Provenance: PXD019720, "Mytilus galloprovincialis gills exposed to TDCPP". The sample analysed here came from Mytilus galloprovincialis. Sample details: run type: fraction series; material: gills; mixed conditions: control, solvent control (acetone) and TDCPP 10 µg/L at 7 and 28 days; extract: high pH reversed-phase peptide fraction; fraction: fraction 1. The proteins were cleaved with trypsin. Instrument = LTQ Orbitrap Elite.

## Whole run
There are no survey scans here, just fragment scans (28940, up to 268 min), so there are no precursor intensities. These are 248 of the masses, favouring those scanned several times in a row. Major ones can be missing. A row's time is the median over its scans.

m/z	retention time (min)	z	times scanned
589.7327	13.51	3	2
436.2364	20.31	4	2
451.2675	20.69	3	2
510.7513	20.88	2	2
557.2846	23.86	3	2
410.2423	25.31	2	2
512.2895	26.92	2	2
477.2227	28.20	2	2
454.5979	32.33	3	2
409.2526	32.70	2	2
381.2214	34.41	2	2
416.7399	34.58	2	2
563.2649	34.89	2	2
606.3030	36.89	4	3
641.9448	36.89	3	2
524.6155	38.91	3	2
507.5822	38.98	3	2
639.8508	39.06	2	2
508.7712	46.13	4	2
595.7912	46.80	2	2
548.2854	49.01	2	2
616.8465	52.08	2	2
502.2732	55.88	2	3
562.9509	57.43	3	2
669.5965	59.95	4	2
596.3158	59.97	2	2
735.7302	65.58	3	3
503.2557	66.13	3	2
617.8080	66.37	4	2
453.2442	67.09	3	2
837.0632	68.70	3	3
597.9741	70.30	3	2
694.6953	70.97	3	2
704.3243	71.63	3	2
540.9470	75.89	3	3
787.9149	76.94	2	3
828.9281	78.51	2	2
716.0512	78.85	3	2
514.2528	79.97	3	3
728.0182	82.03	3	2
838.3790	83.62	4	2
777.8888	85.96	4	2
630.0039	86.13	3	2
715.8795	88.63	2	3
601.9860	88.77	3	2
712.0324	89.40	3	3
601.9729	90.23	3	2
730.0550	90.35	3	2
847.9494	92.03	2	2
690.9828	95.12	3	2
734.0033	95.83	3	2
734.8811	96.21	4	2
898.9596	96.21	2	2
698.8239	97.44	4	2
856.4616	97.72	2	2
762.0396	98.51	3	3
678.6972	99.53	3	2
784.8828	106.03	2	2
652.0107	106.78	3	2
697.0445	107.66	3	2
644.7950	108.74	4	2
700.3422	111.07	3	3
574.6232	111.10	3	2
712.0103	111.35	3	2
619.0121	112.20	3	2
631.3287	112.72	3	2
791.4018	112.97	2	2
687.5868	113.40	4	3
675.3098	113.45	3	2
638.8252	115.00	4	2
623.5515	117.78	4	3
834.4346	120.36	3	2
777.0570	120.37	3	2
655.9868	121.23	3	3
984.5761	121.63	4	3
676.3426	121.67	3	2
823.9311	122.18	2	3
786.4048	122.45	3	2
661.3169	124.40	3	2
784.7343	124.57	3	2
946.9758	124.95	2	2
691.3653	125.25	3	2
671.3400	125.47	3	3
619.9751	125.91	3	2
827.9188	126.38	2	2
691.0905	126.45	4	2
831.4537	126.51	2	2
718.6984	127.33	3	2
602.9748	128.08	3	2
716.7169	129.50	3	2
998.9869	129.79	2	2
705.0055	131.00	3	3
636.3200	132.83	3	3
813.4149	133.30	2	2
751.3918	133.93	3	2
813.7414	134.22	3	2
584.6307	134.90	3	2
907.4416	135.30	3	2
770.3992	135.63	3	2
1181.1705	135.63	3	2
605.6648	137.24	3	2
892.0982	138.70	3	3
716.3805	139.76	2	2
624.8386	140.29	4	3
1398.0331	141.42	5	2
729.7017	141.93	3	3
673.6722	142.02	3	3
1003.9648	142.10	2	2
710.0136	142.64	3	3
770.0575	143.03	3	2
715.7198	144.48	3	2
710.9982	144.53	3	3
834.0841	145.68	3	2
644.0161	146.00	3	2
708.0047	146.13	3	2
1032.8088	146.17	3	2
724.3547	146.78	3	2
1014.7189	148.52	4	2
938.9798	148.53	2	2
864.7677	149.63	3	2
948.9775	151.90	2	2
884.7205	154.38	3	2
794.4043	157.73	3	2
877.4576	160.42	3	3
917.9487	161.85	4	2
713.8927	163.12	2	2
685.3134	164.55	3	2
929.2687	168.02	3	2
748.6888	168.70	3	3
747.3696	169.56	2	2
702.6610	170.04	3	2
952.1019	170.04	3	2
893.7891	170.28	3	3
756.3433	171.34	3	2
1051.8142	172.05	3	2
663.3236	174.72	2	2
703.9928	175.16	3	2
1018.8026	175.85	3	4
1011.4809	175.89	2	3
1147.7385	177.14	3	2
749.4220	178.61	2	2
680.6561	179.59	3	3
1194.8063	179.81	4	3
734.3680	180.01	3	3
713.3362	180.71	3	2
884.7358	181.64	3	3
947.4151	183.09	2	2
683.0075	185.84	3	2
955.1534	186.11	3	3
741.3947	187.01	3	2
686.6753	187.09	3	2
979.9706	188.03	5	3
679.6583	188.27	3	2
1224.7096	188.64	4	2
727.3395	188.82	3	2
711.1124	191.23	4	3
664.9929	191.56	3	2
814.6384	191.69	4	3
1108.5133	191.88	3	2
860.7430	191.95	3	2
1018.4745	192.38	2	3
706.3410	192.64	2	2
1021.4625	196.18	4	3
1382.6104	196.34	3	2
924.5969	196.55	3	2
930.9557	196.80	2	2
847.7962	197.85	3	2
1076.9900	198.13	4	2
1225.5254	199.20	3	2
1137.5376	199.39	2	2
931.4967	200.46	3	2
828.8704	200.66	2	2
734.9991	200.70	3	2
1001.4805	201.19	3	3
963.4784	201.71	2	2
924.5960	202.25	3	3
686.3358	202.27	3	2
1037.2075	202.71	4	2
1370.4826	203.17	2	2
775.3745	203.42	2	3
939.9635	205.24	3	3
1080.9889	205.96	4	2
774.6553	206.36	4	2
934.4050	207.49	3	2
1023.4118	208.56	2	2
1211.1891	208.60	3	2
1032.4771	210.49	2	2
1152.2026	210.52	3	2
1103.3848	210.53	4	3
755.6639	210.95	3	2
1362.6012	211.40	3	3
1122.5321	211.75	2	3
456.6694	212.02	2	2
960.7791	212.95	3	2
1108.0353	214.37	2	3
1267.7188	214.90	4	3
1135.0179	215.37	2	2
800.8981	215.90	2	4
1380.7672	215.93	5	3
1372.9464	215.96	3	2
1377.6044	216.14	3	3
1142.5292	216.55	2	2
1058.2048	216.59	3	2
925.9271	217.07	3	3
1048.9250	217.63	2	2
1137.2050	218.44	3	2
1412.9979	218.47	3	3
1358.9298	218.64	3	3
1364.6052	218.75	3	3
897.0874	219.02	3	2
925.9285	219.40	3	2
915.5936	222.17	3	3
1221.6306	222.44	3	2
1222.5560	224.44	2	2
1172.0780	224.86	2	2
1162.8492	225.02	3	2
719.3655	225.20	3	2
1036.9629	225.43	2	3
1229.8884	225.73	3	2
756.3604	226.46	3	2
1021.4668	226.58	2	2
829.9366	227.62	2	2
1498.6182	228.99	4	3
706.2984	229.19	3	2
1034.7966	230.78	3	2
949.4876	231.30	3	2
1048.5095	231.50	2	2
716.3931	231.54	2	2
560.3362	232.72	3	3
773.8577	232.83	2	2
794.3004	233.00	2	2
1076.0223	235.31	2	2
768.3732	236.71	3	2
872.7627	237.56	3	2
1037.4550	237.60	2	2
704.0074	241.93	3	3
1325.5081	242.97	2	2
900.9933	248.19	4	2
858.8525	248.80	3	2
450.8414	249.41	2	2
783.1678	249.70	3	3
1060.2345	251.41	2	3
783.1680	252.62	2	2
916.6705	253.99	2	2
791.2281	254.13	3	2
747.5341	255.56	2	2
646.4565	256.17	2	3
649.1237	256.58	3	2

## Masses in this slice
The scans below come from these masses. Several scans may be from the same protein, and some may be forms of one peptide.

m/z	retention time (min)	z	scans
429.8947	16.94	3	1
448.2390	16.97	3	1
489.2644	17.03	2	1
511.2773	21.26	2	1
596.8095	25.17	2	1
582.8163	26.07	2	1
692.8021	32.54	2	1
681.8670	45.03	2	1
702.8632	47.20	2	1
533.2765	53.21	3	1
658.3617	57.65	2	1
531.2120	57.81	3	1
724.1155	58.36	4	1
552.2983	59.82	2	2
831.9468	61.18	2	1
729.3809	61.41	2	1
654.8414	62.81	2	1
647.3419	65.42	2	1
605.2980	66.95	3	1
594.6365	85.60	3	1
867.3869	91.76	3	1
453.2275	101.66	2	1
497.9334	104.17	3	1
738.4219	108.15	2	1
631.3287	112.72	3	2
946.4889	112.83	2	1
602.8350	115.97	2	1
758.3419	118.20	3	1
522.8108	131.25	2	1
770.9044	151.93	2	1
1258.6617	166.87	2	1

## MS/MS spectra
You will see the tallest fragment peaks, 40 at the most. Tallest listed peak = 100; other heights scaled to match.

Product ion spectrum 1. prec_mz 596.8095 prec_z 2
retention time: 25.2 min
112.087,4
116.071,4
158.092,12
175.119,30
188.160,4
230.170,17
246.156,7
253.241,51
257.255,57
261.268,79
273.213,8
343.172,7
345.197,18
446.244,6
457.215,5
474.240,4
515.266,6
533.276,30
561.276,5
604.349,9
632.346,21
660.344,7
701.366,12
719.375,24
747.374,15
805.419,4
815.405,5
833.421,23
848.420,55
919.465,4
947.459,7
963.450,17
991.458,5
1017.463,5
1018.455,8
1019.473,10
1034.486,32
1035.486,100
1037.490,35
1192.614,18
Peaks accounted for: imm. R-17 (112.087) | y1-17 (158.092) | y1 (175.119) | whole tag (230.170) | y2 (246.156) | y3-17 (343.172) | b1 (345.197) | b2 (446.244) | y4-17 (457.215) | y4 (474.240) | b3-18 (515.266) | b3 (533.276) | y5 (561.276) | a4 (604.349) | b4 (632.346) | y6 (660.344) | b5-18 (701.366) | b5 (719.375) | y7 (747.374) | a6 (805.419) | b6-18 (815.405) | b6 (833.421) | y8 (848.420) | a7 (919.465) | b7 (947.459) | prec (1192.614)
Candidate sequences:
1. [TMT6plex]-DTSVSNNAR - 99%
Protein: Metalloendopeptidase (MGAL_10B038792, A0A8B6CNH6)

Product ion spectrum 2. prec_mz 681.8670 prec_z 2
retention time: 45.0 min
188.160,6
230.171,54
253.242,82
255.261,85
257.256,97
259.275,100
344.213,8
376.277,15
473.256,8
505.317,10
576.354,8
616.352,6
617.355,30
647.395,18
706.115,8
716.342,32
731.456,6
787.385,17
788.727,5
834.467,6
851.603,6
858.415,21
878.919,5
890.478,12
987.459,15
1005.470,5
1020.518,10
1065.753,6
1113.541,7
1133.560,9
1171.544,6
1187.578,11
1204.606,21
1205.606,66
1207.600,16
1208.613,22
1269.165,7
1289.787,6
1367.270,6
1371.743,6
Peaks accounted for: whole tag (230.171) | b1 (344.213) | y1 (376.277) | b2 (473.256) | y2 (505.317) | y3 (576.354) | y4 (647.395) | b5 (716.342) | b6 (787.385) | b7 (858.415) | y7 (890.478) | b8 (987.459)
Candidate sequences:
1. [TMT6plex]-NEGADAAEK[TMT6plex] - 99%
Protein: Dolichyl-diphosphooligosaccharide--protein glycosyltransferase subunit 1 (MGAL_10B066712, A0A8B6DCU4)

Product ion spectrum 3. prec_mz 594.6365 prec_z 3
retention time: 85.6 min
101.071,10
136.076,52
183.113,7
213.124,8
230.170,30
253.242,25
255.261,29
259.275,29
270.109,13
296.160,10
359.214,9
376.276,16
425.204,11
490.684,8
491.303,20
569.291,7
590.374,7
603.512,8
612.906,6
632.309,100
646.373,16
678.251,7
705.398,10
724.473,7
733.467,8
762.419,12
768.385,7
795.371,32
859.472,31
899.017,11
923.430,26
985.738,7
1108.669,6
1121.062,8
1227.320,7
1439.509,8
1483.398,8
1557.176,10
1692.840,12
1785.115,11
Peaks accounted for: imm. Q (101.071) | imm. Y (136.076) | whole tag (230.170) | internal PGD (270.109) | b1 (359.214) | y1 (376.276) | y2 (491.303) | y3 (590.374) | b4 (632.309) | y4 (705.398) | y5 (762.419) | b5 (795.371) | y6 (859.472) | b6 (923.430)
Candidate sequences:
1. [TMT6plex]-EASDYQPGDVDK[TMT6plex] - 99%
Protein: F-actin-capping protein subunit alpha (MGAL_10B035843, A0A8B6DYJ0)

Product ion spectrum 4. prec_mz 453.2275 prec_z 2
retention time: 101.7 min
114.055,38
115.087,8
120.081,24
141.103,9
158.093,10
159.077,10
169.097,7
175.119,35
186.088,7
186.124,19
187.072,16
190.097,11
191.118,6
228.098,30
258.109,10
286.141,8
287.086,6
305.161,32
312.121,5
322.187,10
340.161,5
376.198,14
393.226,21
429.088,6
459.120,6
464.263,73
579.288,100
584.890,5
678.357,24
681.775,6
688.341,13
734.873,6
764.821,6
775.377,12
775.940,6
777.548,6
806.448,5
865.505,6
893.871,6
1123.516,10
Peaks accounted for: b1 (114.055) | imm. F (120.081) | y1-17 (158.093) | internal DA-28 (159.077) | y1 (175.119) | internal DA (187.072) | b2 (228.098) | internal DAA (258.109) | internal VDA (286.141) | y2-17 (305.161) | y2 (322.187) | y3-17 (376.198) | y3 (393.226) | y4 (464.263) | y5 (579.288) | y6 (678.357) | y7-17 (775.377)
Candidate sequences:
1. [Acetyl]-ANVDAAFR - 99%
Protein: Advillin (MGAL_10B091153, A0A8B6C281)

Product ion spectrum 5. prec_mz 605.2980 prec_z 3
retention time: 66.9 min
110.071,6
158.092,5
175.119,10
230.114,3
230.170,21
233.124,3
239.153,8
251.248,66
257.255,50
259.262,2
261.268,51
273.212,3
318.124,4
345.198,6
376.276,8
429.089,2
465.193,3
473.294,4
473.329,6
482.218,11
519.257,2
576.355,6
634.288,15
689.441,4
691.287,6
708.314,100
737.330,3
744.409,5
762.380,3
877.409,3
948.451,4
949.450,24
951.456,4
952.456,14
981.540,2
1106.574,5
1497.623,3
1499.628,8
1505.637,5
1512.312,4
Peaks accounted for: y1-17 (158.092) | y1 (175.119) | whole tag (230.170) | y2-17 (318.124) | b1 (345.198) | y3-17 (465.193) | y3 (482.218) | b3 (519.257) | b4 (634.288) | y5-17 (691.287) | y5 (708.314) | b6 (1106.574)
Candidate sequences:
1. [TMT6plex]-DSSDK[TMT6plex]DPEFC[Carbamidomethyl]R - 99%
Protein: Uncharacterized protein (MGAL_10B077682, A0A8B6BZV6)

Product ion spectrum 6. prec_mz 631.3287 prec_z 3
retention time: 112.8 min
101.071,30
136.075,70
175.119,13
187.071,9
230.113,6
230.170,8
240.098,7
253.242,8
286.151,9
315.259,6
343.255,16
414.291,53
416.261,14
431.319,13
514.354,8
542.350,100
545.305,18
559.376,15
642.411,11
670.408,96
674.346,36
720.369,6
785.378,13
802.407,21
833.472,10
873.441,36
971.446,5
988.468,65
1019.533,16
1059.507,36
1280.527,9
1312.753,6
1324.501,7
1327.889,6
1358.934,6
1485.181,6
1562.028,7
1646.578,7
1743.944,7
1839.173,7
Peaks accounted for: imm. Q (101.071) | imm. Y (136.075) | y1 (175.119) | internal AD (187.071) | whole tag (230.170) | y2-17 (286.151) | a1 (315.259) | b1 (343.255) | b2 (414.291) | y3 (416.261) | a3 (514.354) | b3 (542.350) | y4 (545.305) | a4 (642.411) | b4 (670.408) | y5 (674.346) | y6-17 (785.378) | y6 (802.407) | b5 (833.472) | y7 (873.441) | y8-17 (971.446) | y8 (988.468) | b7 (1019.533) | y9 (1059.507)
Candidate sequences:
1. [TMT6plex]-LAQQYADAQEEIQR - 99%
Protein: Radixin (MGAL_10B004859, A0A8B6D723)

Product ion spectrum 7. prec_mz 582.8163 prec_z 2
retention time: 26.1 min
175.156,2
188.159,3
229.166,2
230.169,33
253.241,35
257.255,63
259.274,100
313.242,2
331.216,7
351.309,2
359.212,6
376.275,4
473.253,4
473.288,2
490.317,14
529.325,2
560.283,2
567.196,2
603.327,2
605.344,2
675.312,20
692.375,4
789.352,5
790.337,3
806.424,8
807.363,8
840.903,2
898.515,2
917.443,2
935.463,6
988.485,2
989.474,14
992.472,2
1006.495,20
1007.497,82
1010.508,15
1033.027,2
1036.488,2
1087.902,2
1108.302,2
Peaks accounted for: whole tag (230.169) | a1 (331.216) | b1 (359.212) | y1 (376.275) | b3 (473.253) | y2-17 (473.288) | y2 (490.317) | b4 (560.283) | y3 (605.344) | b5 (675.312) | y4 (692.375) | b6 (789.352) | y6 (806.424)
Candidate sequences:
1. [TMT6plex]-EGGSDNK[TMT6plex] - 99%
Protein: Mediator of RNA polymerase II transcription subunit 1 (MGAL_10B004029, A0A8B6FKP5)

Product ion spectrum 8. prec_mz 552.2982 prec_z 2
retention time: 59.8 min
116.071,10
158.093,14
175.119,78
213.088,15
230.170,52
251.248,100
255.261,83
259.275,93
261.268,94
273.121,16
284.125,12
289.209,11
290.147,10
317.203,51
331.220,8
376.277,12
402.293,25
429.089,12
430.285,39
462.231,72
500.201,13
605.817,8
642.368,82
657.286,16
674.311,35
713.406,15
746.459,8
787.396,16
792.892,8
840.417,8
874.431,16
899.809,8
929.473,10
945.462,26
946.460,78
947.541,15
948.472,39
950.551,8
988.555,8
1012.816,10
Peaks accounted for: y1-17 (158.093) | y1 (175.119) | whole tag (230.170) | y2-17 (273.121) | internal PDA (284.125) | a1 (289.209) | y2 (290.147) | b1 (317.203) | a2 (402.293) | b2 (430.285) | y4 (462.231) | internal PDATD (500.201) | b4 (642.368) | y6-17 (657.286) | y6 (674.311) | b5 (713.406) | y7 (787.396) | b7 (929.473)
Candidate sequences:
1. [TMT6plex]-SIPDATDR - 99%
Protein: Uncharacterized protein (MGAL_10B001231, A0A8B6GDL8)

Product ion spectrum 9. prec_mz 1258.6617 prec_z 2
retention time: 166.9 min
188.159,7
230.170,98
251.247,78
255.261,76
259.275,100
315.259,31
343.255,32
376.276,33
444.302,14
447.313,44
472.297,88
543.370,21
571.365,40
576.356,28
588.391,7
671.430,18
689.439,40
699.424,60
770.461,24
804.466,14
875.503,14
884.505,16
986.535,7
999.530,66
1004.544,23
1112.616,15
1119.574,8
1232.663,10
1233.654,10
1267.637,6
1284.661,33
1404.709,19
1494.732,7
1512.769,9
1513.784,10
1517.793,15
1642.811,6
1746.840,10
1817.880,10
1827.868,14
Peaks accounted for: whole tag (230.170) | a1 (315.259) | b1 (343.255) | y1 (376.276) | a2 (444.302) | y2 (447.313) | b2 (472.297) | a3 (543.370) | b3 (571.365) | y3 (576.356) | y4-18 (671.430) | y4 (689.439) | b4 (699.424) | b5 (770.461) | y5 (804.466) | y6 (875.503) | b6 (884.505) | y7-18 (986.535) | b7 (999.530) | y7 (1004.544) | b8 (1112.616) | y8 (1119.574) | y9 (1232.663) | b10-17 (1267.637) | b10 (1284.661) | y11 (1404.709) | b12 (1512.769) | b12 13C (1513.784) | y12 (1517.793) | b15 (1827.868)
Candidate sequences:
1. [TMT6plex]-IEVQANDLGDLDEADIEAK[TMT6plex] - 99%
Protein: Cofilin (MGAL_10B014486, A0A8B6CVU1)

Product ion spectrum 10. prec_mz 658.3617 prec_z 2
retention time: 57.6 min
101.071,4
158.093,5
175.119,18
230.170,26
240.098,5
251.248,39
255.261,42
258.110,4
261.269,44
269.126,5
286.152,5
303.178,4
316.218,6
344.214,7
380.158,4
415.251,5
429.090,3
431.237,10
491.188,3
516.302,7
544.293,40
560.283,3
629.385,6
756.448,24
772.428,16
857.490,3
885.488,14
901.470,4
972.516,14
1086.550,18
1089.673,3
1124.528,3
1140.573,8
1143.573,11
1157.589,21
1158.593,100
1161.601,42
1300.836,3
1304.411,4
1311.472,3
Peaks accounted for: imm. Q (101.071) | y1-17 (158.093) | y1 (175.119) | whole tag (230.170) | y2-17 (286.152) | y2 (303.178) | a1 (316.218) | b1 (344.214) | b2 (415.251) | y3 (431.237) | a3 (516.302) | b3 (544.293) | y4 (560.283) | b5 (756.448) | y6 (772.428) | a6 (857.490) | b6 (885.488) | y7 (901.470) | y8 (972.516)
Candidate sequences:
1. [TMT6plex]-NAELVEQQR - 99%
Protein: Radial spoke 3 protein (MGAL_10B012158, A0A8B6HJ18)

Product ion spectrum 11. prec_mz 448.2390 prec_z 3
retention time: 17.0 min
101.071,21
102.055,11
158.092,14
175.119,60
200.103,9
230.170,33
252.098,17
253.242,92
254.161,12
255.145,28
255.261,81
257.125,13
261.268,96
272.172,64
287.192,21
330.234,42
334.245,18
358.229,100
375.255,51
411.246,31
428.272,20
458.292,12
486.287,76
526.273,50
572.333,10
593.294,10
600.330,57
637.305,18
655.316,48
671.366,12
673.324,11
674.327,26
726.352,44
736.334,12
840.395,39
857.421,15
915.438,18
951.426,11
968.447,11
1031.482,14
Peaks accounted for: imm. Q (101.071) | imm. E (102.055) | y1-17 (158.092) | y1 (175.119) | internal AQ (200.103) | whole tag (230.170) | y2-18 (254.161) | y2-17 (255.145) | y2 (272.172) | b1 (287.192) | a2 (330.234) | b2 (358.229) | y3-17 (411.246) | y3 (428.272) | a3 (458.292) | b3 (486.287) | y4-17 (526.273) | a4 (572.333) | b4 (600.330) | y5-17 (655.316) | b5 (671.366) | y6-17 (726.352) | y7-17 (840.395) | y7 (857.421) | b7 (915.438) | y8-17 (968.447)
Candidate sequences:
1. [TMT6plex]-GAQNAEDRPR - 99%
Protein: Uncharacterized protein (MGAL_10B001231, A0A8B6GDL8)

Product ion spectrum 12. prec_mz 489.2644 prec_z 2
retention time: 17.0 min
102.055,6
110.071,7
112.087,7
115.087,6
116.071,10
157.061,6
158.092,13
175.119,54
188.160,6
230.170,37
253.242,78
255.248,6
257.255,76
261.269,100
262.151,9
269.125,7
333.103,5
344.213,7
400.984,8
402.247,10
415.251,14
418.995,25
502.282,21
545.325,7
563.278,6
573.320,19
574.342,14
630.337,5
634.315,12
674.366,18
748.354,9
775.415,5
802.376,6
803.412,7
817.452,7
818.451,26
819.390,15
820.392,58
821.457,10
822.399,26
Peaks accounted for: imm. E (102.055) | imm. R-17 (112.087) | y1-17 (158.092) | y1 (175.119) | whole tag (230.170) | b1 (344.213) | b2 (415.251) | b3 (502.282) | a4 (545.325) | y5 (563.278) | b4 (573.320) | y6 (634.315) | b5 (674.366) | a6 (775.415) | b6 (803.412)
Candidate sequences:
1. [TMT6plex]-NASATER - 99%
Protein: Uncharacterized protein (MGAL_10B001231, A0A8B6GDL8)

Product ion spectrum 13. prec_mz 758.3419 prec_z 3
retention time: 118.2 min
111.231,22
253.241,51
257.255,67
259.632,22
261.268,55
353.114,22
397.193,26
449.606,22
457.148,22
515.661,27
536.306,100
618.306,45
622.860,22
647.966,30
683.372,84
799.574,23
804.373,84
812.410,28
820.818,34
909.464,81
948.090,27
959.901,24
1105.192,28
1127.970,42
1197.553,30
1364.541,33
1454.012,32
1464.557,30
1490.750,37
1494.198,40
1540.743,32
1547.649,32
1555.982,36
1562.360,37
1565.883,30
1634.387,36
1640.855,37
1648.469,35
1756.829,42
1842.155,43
Peaks accounted for: y2 (536.306) | b3 (618.306) | y3 (683.372) | b5 (804.373) | y4 (812.410) | y5 (909.464) | b10 (1364.541)
Candidate sequences:
1. [TMT6plex]-IDC[Carbamidomethyl]ADNSDEDPEFC[Carbamidomethyl]K[TMT6plex] - 90%
Protein: Uncharacterized protein (MGAL_10B077682, A0A8B6BZV6)

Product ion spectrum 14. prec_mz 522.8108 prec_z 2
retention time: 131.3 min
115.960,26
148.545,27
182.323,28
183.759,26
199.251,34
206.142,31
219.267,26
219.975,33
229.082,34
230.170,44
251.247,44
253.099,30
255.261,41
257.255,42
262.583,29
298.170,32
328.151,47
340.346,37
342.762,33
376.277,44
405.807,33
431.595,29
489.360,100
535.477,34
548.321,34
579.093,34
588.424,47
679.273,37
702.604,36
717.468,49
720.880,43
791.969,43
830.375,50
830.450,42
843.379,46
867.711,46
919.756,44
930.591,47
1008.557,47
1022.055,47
Peaks accounted for: b2 (229.082) | whole tag (230.170) | b3 (328.151) | y1 (376.277) | y2 (489.360) | y3 (588.424) | y4 (717.468)
Candidate sequences:
1. [Acetyl]-ADVEVLK[TMT6plex] - 99%
Protein: Uncharacterized protein (MGAL_10B092381A, A0A8B6BGA0)

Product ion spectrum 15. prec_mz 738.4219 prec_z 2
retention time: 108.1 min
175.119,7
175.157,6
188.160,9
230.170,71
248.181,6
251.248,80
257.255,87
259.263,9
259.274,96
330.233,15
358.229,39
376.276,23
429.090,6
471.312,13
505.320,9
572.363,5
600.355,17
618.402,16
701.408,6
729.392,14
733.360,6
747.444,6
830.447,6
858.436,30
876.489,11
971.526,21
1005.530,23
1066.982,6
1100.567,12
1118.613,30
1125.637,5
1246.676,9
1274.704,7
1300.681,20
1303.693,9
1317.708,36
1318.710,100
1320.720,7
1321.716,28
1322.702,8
Peaks accounted for: whole tag (230.170) | a1 (330.233) | b1 (358.229) | y1 (376.276) | b2 (471.312) | y2 (505.320) | a3 (572.363) | b3 (600.355) | y3 (618.402) | a4 (701.408) | b4 (729.392) | y4 (747.444) | a5 (830.447) | b5 (858.436) | y5 (876.489) | b6 (971.526) | y6 (1005.530) | b7 (1100.567) | y7 (1118.613)
Candidate sequences:
1. [TMT6plex]-QLEEELEK[TMT6plex] - 95%
Protein: Ubiquitin-like modifier-activating enzyme 5 (MGAL_10B085169, A0A8B6ER19)

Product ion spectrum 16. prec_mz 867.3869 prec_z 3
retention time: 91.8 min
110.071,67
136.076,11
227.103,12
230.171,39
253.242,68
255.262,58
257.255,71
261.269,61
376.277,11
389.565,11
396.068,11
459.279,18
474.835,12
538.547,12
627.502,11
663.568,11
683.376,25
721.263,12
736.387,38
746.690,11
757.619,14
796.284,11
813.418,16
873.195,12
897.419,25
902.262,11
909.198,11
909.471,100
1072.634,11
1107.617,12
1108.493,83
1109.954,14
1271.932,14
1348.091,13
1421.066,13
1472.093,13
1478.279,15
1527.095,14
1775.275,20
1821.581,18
Peaks accounted for: imm. H (110.071) | imm. Y (136.076) | whole tag (230.171) | y1 (376.277) | b3 (459.279) | y3 (683.376) | b5 (736.387) | y5 (909.471) | b8 (1108.493)
Candidate sequences:
1. [TMT6plex]-AGTYNC[Carbamidomethyl]PDHSDEDPEFC[Carbamidomethyl]K[TMT6plex] - 90%
Protein: a variant or close relative of Uncharacterized protein (MGAL_10B077682, A0A8B6BZV6)

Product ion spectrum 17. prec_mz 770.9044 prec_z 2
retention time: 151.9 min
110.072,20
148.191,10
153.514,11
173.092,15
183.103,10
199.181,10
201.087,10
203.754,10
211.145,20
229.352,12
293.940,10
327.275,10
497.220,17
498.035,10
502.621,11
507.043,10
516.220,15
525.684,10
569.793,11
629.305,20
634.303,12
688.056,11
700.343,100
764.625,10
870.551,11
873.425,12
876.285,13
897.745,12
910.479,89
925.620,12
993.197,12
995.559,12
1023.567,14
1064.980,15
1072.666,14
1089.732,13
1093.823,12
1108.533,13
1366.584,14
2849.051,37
Peaks accounted for: imm. H (110.072) | b4 (516.220) | b5 (629.305) | b6 (700.343) | b8 (910.479) | b9 (1023.567)
Candidate sequences:
1. HSQYLAPLIIAEAD - 70%
Protein: Outer dense fiber protein 3 (MGAL_10B080979, A0A8B6DGA0), if the peptide is right

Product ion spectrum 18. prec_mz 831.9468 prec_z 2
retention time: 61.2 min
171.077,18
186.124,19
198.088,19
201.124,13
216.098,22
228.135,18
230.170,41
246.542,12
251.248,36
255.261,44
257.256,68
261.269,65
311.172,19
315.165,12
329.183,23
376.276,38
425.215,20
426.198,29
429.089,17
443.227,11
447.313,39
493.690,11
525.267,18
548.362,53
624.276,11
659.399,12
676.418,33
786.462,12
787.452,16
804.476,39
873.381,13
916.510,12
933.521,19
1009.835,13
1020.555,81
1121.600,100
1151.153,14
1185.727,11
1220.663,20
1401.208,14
Peaks accounted for: b2-18 (198.088) | internal SL (201.124) | b2 (216.098) | internal LN (228.135) | whole tag (230.170) | b3-18 (311.172) | internal SLN (315.165) | b3 (329.183) | y1 (376.276) | b4-18 (425.215) | b4-17 (426.198) | b4 (443.227) | y2 (447.313) | b5-17 (525.267) | y3 (548.362) | y4-17 (659.399) | y4 (676.418) | y5-18 (786.462) | y5-17 (787.452) | y5 (804.476) | y6 (933.521) | y7 (1020.555) | y8 (1121.600) | y9 (1220.663)
Candidate sequences:
1. QSLNVTSEQQTAK[TMT6plex] - 99%
Protein: F-actin-capping protein subunit alpha (MGAL_10B035843, A0A8B6DYJ0)

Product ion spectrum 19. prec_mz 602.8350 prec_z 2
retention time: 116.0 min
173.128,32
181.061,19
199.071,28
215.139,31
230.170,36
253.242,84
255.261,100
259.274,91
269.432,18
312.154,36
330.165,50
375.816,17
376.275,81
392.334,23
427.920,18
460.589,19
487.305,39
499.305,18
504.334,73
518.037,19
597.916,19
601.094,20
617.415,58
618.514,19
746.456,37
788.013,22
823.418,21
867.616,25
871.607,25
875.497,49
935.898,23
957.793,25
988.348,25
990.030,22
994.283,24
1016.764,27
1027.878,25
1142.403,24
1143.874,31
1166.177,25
Peaks accounted for: b2-18 (199.071) | whole tag (230.170) | b3-18 (312.154) | b3 (330.165) | y1 (376.275) | y2-17 (487.305) | y2 (504.334) | y3 (617.415) | y4 (746.456) | y5 (875.497)
Candidate sequences:
1. [Acetyl]-SSIEELQK[TMT6plex] - 99%
Protein: Ubiquitin-like modifier-activating enzyme 5 (MGAL_10B085169, A0A8B6ER19)

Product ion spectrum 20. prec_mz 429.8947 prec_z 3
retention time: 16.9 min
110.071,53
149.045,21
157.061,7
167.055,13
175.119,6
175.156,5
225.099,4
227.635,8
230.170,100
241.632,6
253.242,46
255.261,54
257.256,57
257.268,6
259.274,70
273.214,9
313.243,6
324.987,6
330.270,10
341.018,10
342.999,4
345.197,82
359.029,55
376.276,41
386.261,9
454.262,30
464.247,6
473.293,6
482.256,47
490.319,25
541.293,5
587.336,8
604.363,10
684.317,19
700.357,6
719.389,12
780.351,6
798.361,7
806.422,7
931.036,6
Peaks accounted for: imm. H (110.071) | internal HS (225.099) | whole tag (230.170) | b2^2+ (241.632) | b1 (345.197) | y1 (376.276) | a2 (454.262) | b2-18 (464.247) | y2-17 (473.293) | b2 (482.256) | y2 (490.319) | a3 (541.293) | y3-17 (587.336) | y3 (604.363) | b4 (684.317) | y4 (719.389) | b5-18 (780.351) | b5 (798.361) | y5 (806.422)
Candidate sequences:
1. [TMT6plex]-DHSDNNK[TMT6plex] - 99%
Protein: Sulfhydryl light chain (MGAL_10B068363, A0A8B6GZU4)

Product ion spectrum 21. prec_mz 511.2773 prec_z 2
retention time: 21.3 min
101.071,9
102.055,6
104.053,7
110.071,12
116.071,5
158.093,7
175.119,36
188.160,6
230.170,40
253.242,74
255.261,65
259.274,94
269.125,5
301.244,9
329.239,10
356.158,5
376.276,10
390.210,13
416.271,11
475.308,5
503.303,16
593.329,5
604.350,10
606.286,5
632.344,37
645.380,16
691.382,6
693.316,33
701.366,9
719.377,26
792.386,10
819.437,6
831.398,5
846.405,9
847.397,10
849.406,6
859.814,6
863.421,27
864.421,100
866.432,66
Peaks accounted for: imm. Q (101.071) | imm. E (102.055) | y1-17 (158.093) | y1 (175.119) | whole tag (230.170) | a1 (301.244) | b1 (329.239) | y3 (390.210) | b2 (416.271) | a3 (475.308) | b3 (503.303) | a4 (604.350) | y5 (606.286) | b4 (632.344) | a5 (691.382) | y6 (693.316) | b5-18 (701.366) | b5 (719.377)
Candidate sequences:
1. [TMT6plex]-VSSESQR - 99%
Protein: VWFA domain-containing protein (MGAL_10B041648, A0A8B6HQZ2)

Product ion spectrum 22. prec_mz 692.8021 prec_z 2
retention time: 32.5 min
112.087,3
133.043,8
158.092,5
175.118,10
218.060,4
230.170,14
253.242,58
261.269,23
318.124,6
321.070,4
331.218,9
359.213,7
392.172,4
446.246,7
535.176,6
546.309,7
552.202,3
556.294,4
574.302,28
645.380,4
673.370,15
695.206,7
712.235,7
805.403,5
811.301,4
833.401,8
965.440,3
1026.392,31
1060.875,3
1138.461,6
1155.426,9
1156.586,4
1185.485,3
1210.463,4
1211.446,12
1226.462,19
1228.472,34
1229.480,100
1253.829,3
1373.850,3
Peaks accounted for: imm. R-17 (112.087) | imm. C(cam) (133.043) | y1-17 (158.092) | y1 (175.118) | whole tag (230.170) | y2-17 (318.124) | a1 (331.218) | b1 (359.213) | y3 (392.172) | b2 (446.246) | y4-17 (535.176) | a3 (546.309) | y4 (552.202) | b3-18 (556.294) | b3 (574.302) | a4 (645.380) | b4 (673.370) | y5-17 (695.206) | y5 (712.235) | a5 (805.403) | y6 (811.301) | b5 (833.401) | y8 (1026.392)
Candidate sequences:
1. [TMT6plex]-ESQVC[Carbamidomethyl]C[Carbamidomethyl]GC[Carbamidomethyl]R - 99%
Protein: TNF ligand-like 1 (A0A0C5PIY0)

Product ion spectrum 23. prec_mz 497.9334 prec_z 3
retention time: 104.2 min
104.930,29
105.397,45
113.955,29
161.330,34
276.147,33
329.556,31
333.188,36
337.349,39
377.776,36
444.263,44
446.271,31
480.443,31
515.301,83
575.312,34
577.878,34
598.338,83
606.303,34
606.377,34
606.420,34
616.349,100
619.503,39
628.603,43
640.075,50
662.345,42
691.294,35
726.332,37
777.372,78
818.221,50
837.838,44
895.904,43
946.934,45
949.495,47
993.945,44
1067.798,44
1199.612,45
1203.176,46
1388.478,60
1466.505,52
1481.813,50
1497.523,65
Peaks accounted for: y3 (333.188) | b2 (444.263) | y4 (446.271) | b3 (515.301) | y5 (575.312) | b4-18 (598.338) | b4 (616.349) | y6 (662.345) | y7 (777.372)
Candidate sequences:
1. [TMT6plex]-VDATVDSELASR - 99%
Protein: Protein disulfide-isomerase (MGAL_10B042352, A0A8B6BL85)

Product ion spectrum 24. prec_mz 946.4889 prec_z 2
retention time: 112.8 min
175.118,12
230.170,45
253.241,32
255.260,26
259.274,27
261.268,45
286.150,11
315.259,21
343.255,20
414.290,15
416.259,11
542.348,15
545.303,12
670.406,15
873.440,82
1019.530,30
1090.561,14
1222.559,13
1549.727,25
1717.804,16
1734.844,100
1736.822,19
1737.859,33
The same neutral mass as scan 6, at another charge and at about the same time. Recurring here: that scan's b2, b3, b4, b7, y1, y3, y4 and y7.
Peaks accounted for: y1 (175.118) | whole tag (230.170) | y2-17 (286.150) | a1 (315.259) | b1 (343.255) | b2 (414.290) | y3 (416.259) | b3 (542.348) | y4 (545.303) | b4 (670.406) | y7 (873.440) | b7 (1019.530) | b8 (1090.561) | y10 (1222.559) | y13 (1549.727)
Candidate sequences:
1. [TMT6plex]-LAQQYADAQEEIQR - 99%
Protein: Radixin (MGAL_10B004859, A0A8B6D723)

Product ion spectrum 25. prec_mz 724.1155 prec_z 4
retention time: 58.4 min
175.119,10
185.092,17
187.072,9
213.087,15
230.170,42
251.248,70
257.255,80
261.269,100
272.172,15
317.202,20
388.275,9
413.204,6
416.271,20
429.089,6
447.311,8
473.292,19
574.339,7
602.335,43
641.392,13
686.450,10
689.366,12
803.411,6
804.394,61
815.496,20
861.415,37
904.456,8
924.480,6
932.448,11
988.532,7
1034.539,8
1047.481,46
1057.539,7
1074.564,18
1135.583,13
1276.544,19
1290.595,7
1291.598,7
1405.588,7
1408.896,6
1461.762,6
Peaks accounted for: y1 (175.119) | internal GE (187.072) | whole tag (230.170) | y2 (272.172) | b1 (317.202) | a2 (388.275) | b2 (416.271) | b3 (473.292) | a4 (574.339) | b4 (602.335) | y4 (686.450) | b5 (689.366) | b6 (804.394) | y5 (815.496) | b7 (861.415) | a8 (904.456) | b8 (932.448) | b9 (1047.481) | y8-17 (1057.539) | y8 (1074.564) | b11 (1276.544) | b12 (1405.588)
Candidate sequences:
1. [TMT6plex]-SVGESDGADNDEGK[TMT6plex]SGDEGK[TMT6plex]PR - 99%
Protein: Methenyltetrahydrofolate synthase domain-containing protein (MGAL_10B085656, A0A8B6HRA5)

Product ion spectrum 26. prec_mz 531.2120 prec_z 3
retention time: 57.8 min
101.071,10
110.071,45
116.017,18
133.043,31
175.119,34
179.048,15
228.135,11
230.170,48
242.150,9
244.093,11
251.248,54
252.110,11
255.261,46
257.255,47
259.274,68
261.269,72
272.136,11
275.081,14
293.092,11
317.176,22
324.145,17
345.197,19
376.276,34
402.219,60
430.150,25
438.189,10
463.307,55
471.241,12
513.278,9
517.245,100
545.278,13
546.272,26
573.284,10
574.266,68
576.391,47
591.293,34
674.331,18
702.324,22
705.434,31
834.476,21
Peaks accounted for: imm. Q (101.071) | imm. H (110.071) | imm. C(cam) (133.043) | y1 (179.048) | whole tag (230.170) | y2-18 (275.081) | y2 (293.092) | b1 (345.197) | b2 (402.219) | y3 (430.150) | internal NWH (438.189) | b3 (517.245) | a4 (546.272) | b4 (574.266) | a5 (674.331) | b5 (702.324)
Candidate sequences:
1. [TMT6plex]-DGN[Deamidated]GQC[Carbamidomethyl]NWHNC[Carbamidomethyl] - 99%
Protein: NTR domain-containing protein (MGAL_10B092205A, A0A8B6BPL4)

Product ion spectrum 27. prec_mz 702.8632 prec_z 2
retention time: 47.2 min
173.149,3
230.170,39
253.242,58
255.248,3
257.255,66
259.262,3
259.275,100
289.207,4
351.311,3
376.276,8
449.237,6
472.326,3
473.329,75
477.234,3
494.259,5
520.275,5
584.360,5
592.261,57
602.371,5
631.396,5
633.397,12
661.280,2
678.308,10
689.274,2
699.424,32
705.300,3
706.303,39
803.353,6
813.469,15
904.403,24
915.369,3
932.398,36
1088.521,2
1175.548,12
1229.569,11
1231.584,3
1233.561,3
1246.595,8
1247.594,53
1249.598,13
Peaks accounted for: whole tag (230.170) | a1 (289.207) | y1 (376.276) | a2 (449.237) | y2 (473.329) | b2 (477.234) | y3-18 (584.360) | b3 (592.261) | y3 (602.371) | a4 (678.308) | b4-17 (689.274) | y4 (699.424) | b4 (706.303) | b5 (803.353) | y5 (813.469) | a6 (904.403) | b6-17 (915.369) | b6 (932.398) | y7 (1088.521)
Candidate sequences:
1. [TMT6plex]-SC[Carbamidomethyl]DNPEPK[TMT6plex] - 99%
Protein: Uncharacterized protein (MGAL_10B020862, A0A8B6ERS9)

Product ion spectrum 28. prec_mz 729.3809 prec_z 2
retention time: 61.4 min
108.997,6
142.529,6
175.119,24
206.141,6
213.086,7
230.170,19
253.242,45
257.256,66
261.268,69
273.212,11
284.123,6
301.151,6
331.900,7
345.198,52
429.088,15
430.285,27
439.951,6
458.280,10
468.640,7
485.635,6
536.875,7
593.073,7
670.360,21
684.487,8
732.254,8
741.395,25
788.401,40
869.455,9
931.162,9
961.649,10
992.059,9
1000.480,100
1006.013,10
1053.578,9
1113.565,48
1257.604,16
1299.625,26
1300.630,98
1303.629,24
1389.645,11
Peaks accounted for: y1 (175.119) | whole tag (230.170) | internal PDA (284.123) | internal AQT (301.151) | b1 (345.198) | a2 (430.285) | b2 (458.280) | b4 (670.360) | b5 (741.395) | y7 (788.401) | b6 (869.455) | y9 (1000.480) | y10 (1113.565)
Candidate sequences:
1. [TMT6plex]-DIPDAQTQANR - 99%
Protein: GH29D-like beta-sandwich domain-containing protein (MGAL_10B052895, A0A8B6BV77)

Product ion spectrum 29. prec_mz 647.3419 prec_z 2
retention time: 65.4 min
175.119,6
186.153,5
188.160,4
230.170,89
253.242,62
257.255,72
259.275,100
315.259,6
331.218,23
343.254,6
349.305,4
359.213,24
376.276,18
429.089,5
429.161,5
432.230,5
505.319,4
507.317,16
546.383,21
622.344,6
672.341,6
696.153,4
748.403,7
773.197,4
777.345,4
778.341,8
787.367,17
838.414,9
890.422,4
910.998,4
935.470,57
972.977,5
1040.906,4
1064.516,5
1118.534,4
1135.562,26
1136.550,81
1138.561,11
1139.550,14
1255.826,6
Peaks accounted for: whole tag (230.170) | a1 (331.218) | b1 (359.213) | y1 (376.276) | internal PSED (429.161) | y2 (507.317) | y3 (622.344) | b4 (672.341) | b5 (787.367) | y5 (838.414) | y6 (935.470)
Candidate sequences:
1. [TMT6plex]-EPSEDMK[TMT6plex] - 95%
Protein: TNF ligand-like 1 (A0A0C5PIY0)

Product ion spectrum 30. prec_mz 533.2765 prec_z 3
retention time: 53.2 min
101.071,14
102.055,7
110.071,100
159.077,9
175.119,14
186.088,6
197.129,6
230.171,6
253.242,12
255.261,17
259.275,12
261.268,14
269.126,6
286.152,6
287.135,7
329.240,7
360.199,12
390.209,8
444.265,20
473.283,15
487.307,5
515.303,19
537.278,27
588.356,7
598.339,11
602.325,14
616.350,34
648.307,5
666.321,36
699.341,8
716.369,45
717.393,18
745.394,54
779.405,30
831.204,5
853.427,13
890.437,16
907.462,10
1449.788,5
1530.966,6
Peaks accounted for: imm. Q (101.071) | imm. E (102.055) | imm. H (110.071) | y1 (175.119) | internal GQ (186.088) | whole tag (230.171) | y2-17 (286.152) | b1 (329.240) | y3 (360.199) | b2 (444.265) | y4 (473.283) | a3 (487.307) | b3 (515.303) | a4 (588.356) | b4-18 (598.339) | y5 (602.325) | b4 (616.350) | y6-17 (699.341) | y6 (716.369) | b5 (745.394) | y7 (853.427)
Candidate sequences:
1. [TMT6plex]-VDATEHNELGQR - 99%
Protein: Protein disulfide-isomerase (MGAL_10B042352, A0A8B6BL85)

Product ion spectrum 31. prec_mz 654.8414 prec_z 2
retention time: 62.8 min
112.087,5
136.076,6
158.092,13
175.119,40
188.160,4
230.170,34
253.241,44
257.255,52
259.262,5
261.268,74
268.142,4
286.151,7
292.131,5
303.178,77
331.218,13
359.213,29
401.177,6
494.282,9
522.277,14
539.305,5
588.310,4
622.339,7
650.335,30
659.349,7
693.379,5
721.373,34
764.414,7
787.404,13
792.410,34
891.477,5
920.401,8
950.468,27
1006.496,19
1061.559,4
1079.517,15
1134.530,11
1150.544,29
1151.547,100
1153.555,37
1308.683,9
Peaks accounted for: imm. R-17 (112.087) | imm. Y (136.076) | y1-17 (158.092) | y1 (175.119) | whole tag (230.170) | y3-17 (286.151) | internal YQ (292.131) | y3 (303.178) | a1 (331.218) | b1 (359.213) | y4-17 (401.177) | a2 (494.282) | b2 (522.277) | y6 (588.310) | a3 (622.339) | b3 (650.335) | y7 (659.349) | a4 (693.379) | b4 (721.373) | a5 (764.414) | y8 (787.404) | b5 (792.410) | b6 (891.477) | y9 (950.468) | b7 (1006.496) | prec (1308.683)
Candidate sequences:
1. [TMT6plex]-EYQAAVDGAR - 99%
Protein: Clathrin heavy chain (MGAL_10B026917, A0A8B6GYC9)

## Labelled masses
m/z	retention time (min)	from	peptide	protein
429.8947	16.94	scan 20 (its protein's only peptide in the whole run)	[TMT6plex]-DHSDNNK[TMT6plex]	Sulfhydryl light chain (A0A8B6GZU4) (rests on one peptide)
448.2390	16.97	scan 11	[TMT6plex]-GAQNAEDRPR	Uncharacterized protein (A0A8B6GDL8)
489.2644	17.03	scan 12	[TMT6plex]-NASATER	Uncharacterized protein (A0A8B6GDL8)
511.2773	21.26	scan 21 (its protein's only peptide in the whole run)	[TMT6plex]-VSSESQR	VWFA domain-containing protein (A0A8B6HQZ2) (rests on one peptide)
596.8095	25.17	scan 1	[TMT6plex]-DTSVSNNAR	Metalloendopeptidase (A0A8B6CNH6)
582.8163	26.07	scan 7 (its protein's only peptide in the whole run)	[TMT6plex]-EGGSDNK[TMT6plex]	Mediator of RNA polymerase II transcription subunit 1 (A0A8B6FKP5) (rests on one peptide)
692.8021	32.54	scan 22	[TMT6plex]-ESQVC[Carbamidomethyl]C[Carbamidomethyl]GC[Carbamidomethyl]R	TNF ligand-like 1 (A0A0C5PIY0)
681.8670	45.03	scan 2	[TMT6plex]-NEGADAAEK[TMT6plex]	Dolichyl-diphosphooligosaccharide--protein glycosyltransferase subunit 1 (A0A8B6DCU4)
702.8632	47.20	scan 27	[TMT6plex]-SC[Carbamidomethyl]DNPEPK[TMT6plex]	Uncharacterized protein (A0A8B6ERS9)
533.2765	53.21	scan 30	[TMT6plex]-VDATEHNELGQR	Protein disulfide-isomerase (A0A8B6BL85)
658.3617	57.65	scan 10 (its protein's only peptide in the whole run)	[TMT6plex]-NAELVEQQR	Radial spoke 3 protein (A0A8B6HJ18) (rests on one peptide)
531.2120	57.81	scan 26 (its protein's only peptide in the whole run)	[TMT6plex]-DGN[Deamidated]GQC[Carbamidomethyl]NWHNC[Carbamidomethyl]	NTR domain-containing protein (A0A8B6BPL4) (rests on one peptide)
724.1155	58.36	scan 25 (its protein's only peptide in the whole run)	[TMT6plex]-SVGESDGADNDEGK[TMT6plex]SGDEGK[TMT6plex]PR	Methenyltetrahydrofolate synthase domain-containing protein (A0A8B6HRA5) (rests on one peptide)
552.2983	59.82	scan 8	[TMT6plex]-SIPDATDR	Uncharacterized protein (A0A8B6GDL8)
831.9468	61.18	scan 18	QSLNVTSEQQTAK[TMT6plex]	F-actin-capping protein subunit alpha (A0A8B6DYJ0)
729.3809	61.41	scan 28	[TMT6plex]-DIPDAQTQANR	GH29D-like beta-sandwich domain-containing protein (A0A8B6BV77)
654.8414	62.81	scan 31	[TMT6plex]-EYQAAVDGAR	Clathrin heavy chain (A0A8B6GYC9)
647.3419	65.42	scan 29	[TMT6plex]-EPSEDMK[TMT6plex]	TNF ligand-like 1 (A0A0C5PIY0)
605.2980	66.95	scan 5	[TMT6plex]-DSSDK[TMT6plex]DPEFC[Carbamidomethyl]R	Uncharacterized protein (A0A8B6BZV6)
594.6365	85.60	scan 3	[TMT6plex]-EASDYQPGDVDK[TMT6plex]	F-actin-capping protein subunit alpha (A0A8B6DYJ0)
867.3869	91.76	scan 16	[TMT6plex]-AGTYNC[Carbamidomethyl]PDHSDEDPEFC[Carbamidomethyl]K[TMT6plex]	a variant or close relative of Uncharacterized protein (A0A8B6BZV6)
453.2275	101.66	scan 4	[Acetyl]-ANVDAAFR	Advillin (A0A8B6C281)
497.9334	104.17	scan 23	[TMT6plex]-VDATVDSELASR	Protein disulfide-isomerase (A0A8B6BL85)
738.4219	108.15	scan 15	[TMT6plex]-QLEEELEK[TMT6plex]	Ubiquitin-like modifier-activating enzyme 5 (A0A8B6ER19)
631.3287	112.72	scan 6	[TMT6plex]-LAQQYADAQEEIQR	Radixin (A0A8B6D723)
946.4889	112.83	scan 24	[TMT6plex]-LAQQYADAQEEIQR	Radixin (A0A8B6D723)
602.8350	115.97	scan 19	[Acetyl]-SSIEELQK[TMT6plex]	Ubiquitin-like modifier-activating enzyme 5 (A0A8B6ER19)
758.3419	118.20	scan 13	[TMT6plex]-IDC[Carbamidomethyl]ADNSDEDPEFC[Carbamidomethyl]K[TMT6plex]	Uncharacterized protein (A0A8B6BZV6)
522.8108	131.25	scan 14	[Acetyl]-ADVEVLK[TMT6plex]	Uncharacterized protein (A0A8B6BGA0)
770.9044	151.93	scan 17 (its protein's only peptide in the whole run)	HSQYLAPLIIAEAD (uncertain)	Outer dense fiber protein 3 (A0A8B6DGA0), if the peptide is right (rests on one peptide)
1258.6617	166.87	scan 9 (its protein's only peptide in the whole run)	[TMT6plex]-IEVQANDLGDLDEADIEAK[TMT6plex]	Cofilin (A0A8B6CVU1) (rests on one peptide)

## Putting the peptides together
- Scans 3 and 18: 2 peptides of F-actin-capping protein subunit alpha (MGAL_10B035843, A0A8B6DYJ0). These scans cover residues 93-104 and 205-217 of its 279 residues.
- Scans 5, 13 and 16: 3 peptides of Uncharacterized protein (MGAL_10B077682, A0A8B6BZV6) or of its close relatives.
- Scans 8, 11 and 12: 3 peptides of Uncharacterized protein (MGAL_10B001231, A0A8B6GDL8). These scans cover residues 91-98, 194-203 and 267-273 of its 356 residues.
- Scans 15 and 19: 2 peptides of Ubiquitin-like modifier-activating enzyme 5 (MGAL_10B085169, A0A8B6ER19). These scans cover residues 2-9 and 13-20 of its 397 residues.
- Scans 22 and 29: 2 peptides of TNF ligand-like 1 (A0A0C5PIY0). These scans cover residues 59-67 and 121-127 of its 264 residues.
- Scans 23 and 30: 2 peptides of Protein disulfide-isomerase (MGAL_10B042352, A0A8B6BL85). These scans cover residues 96-107 and 211-222 of its 617 residues.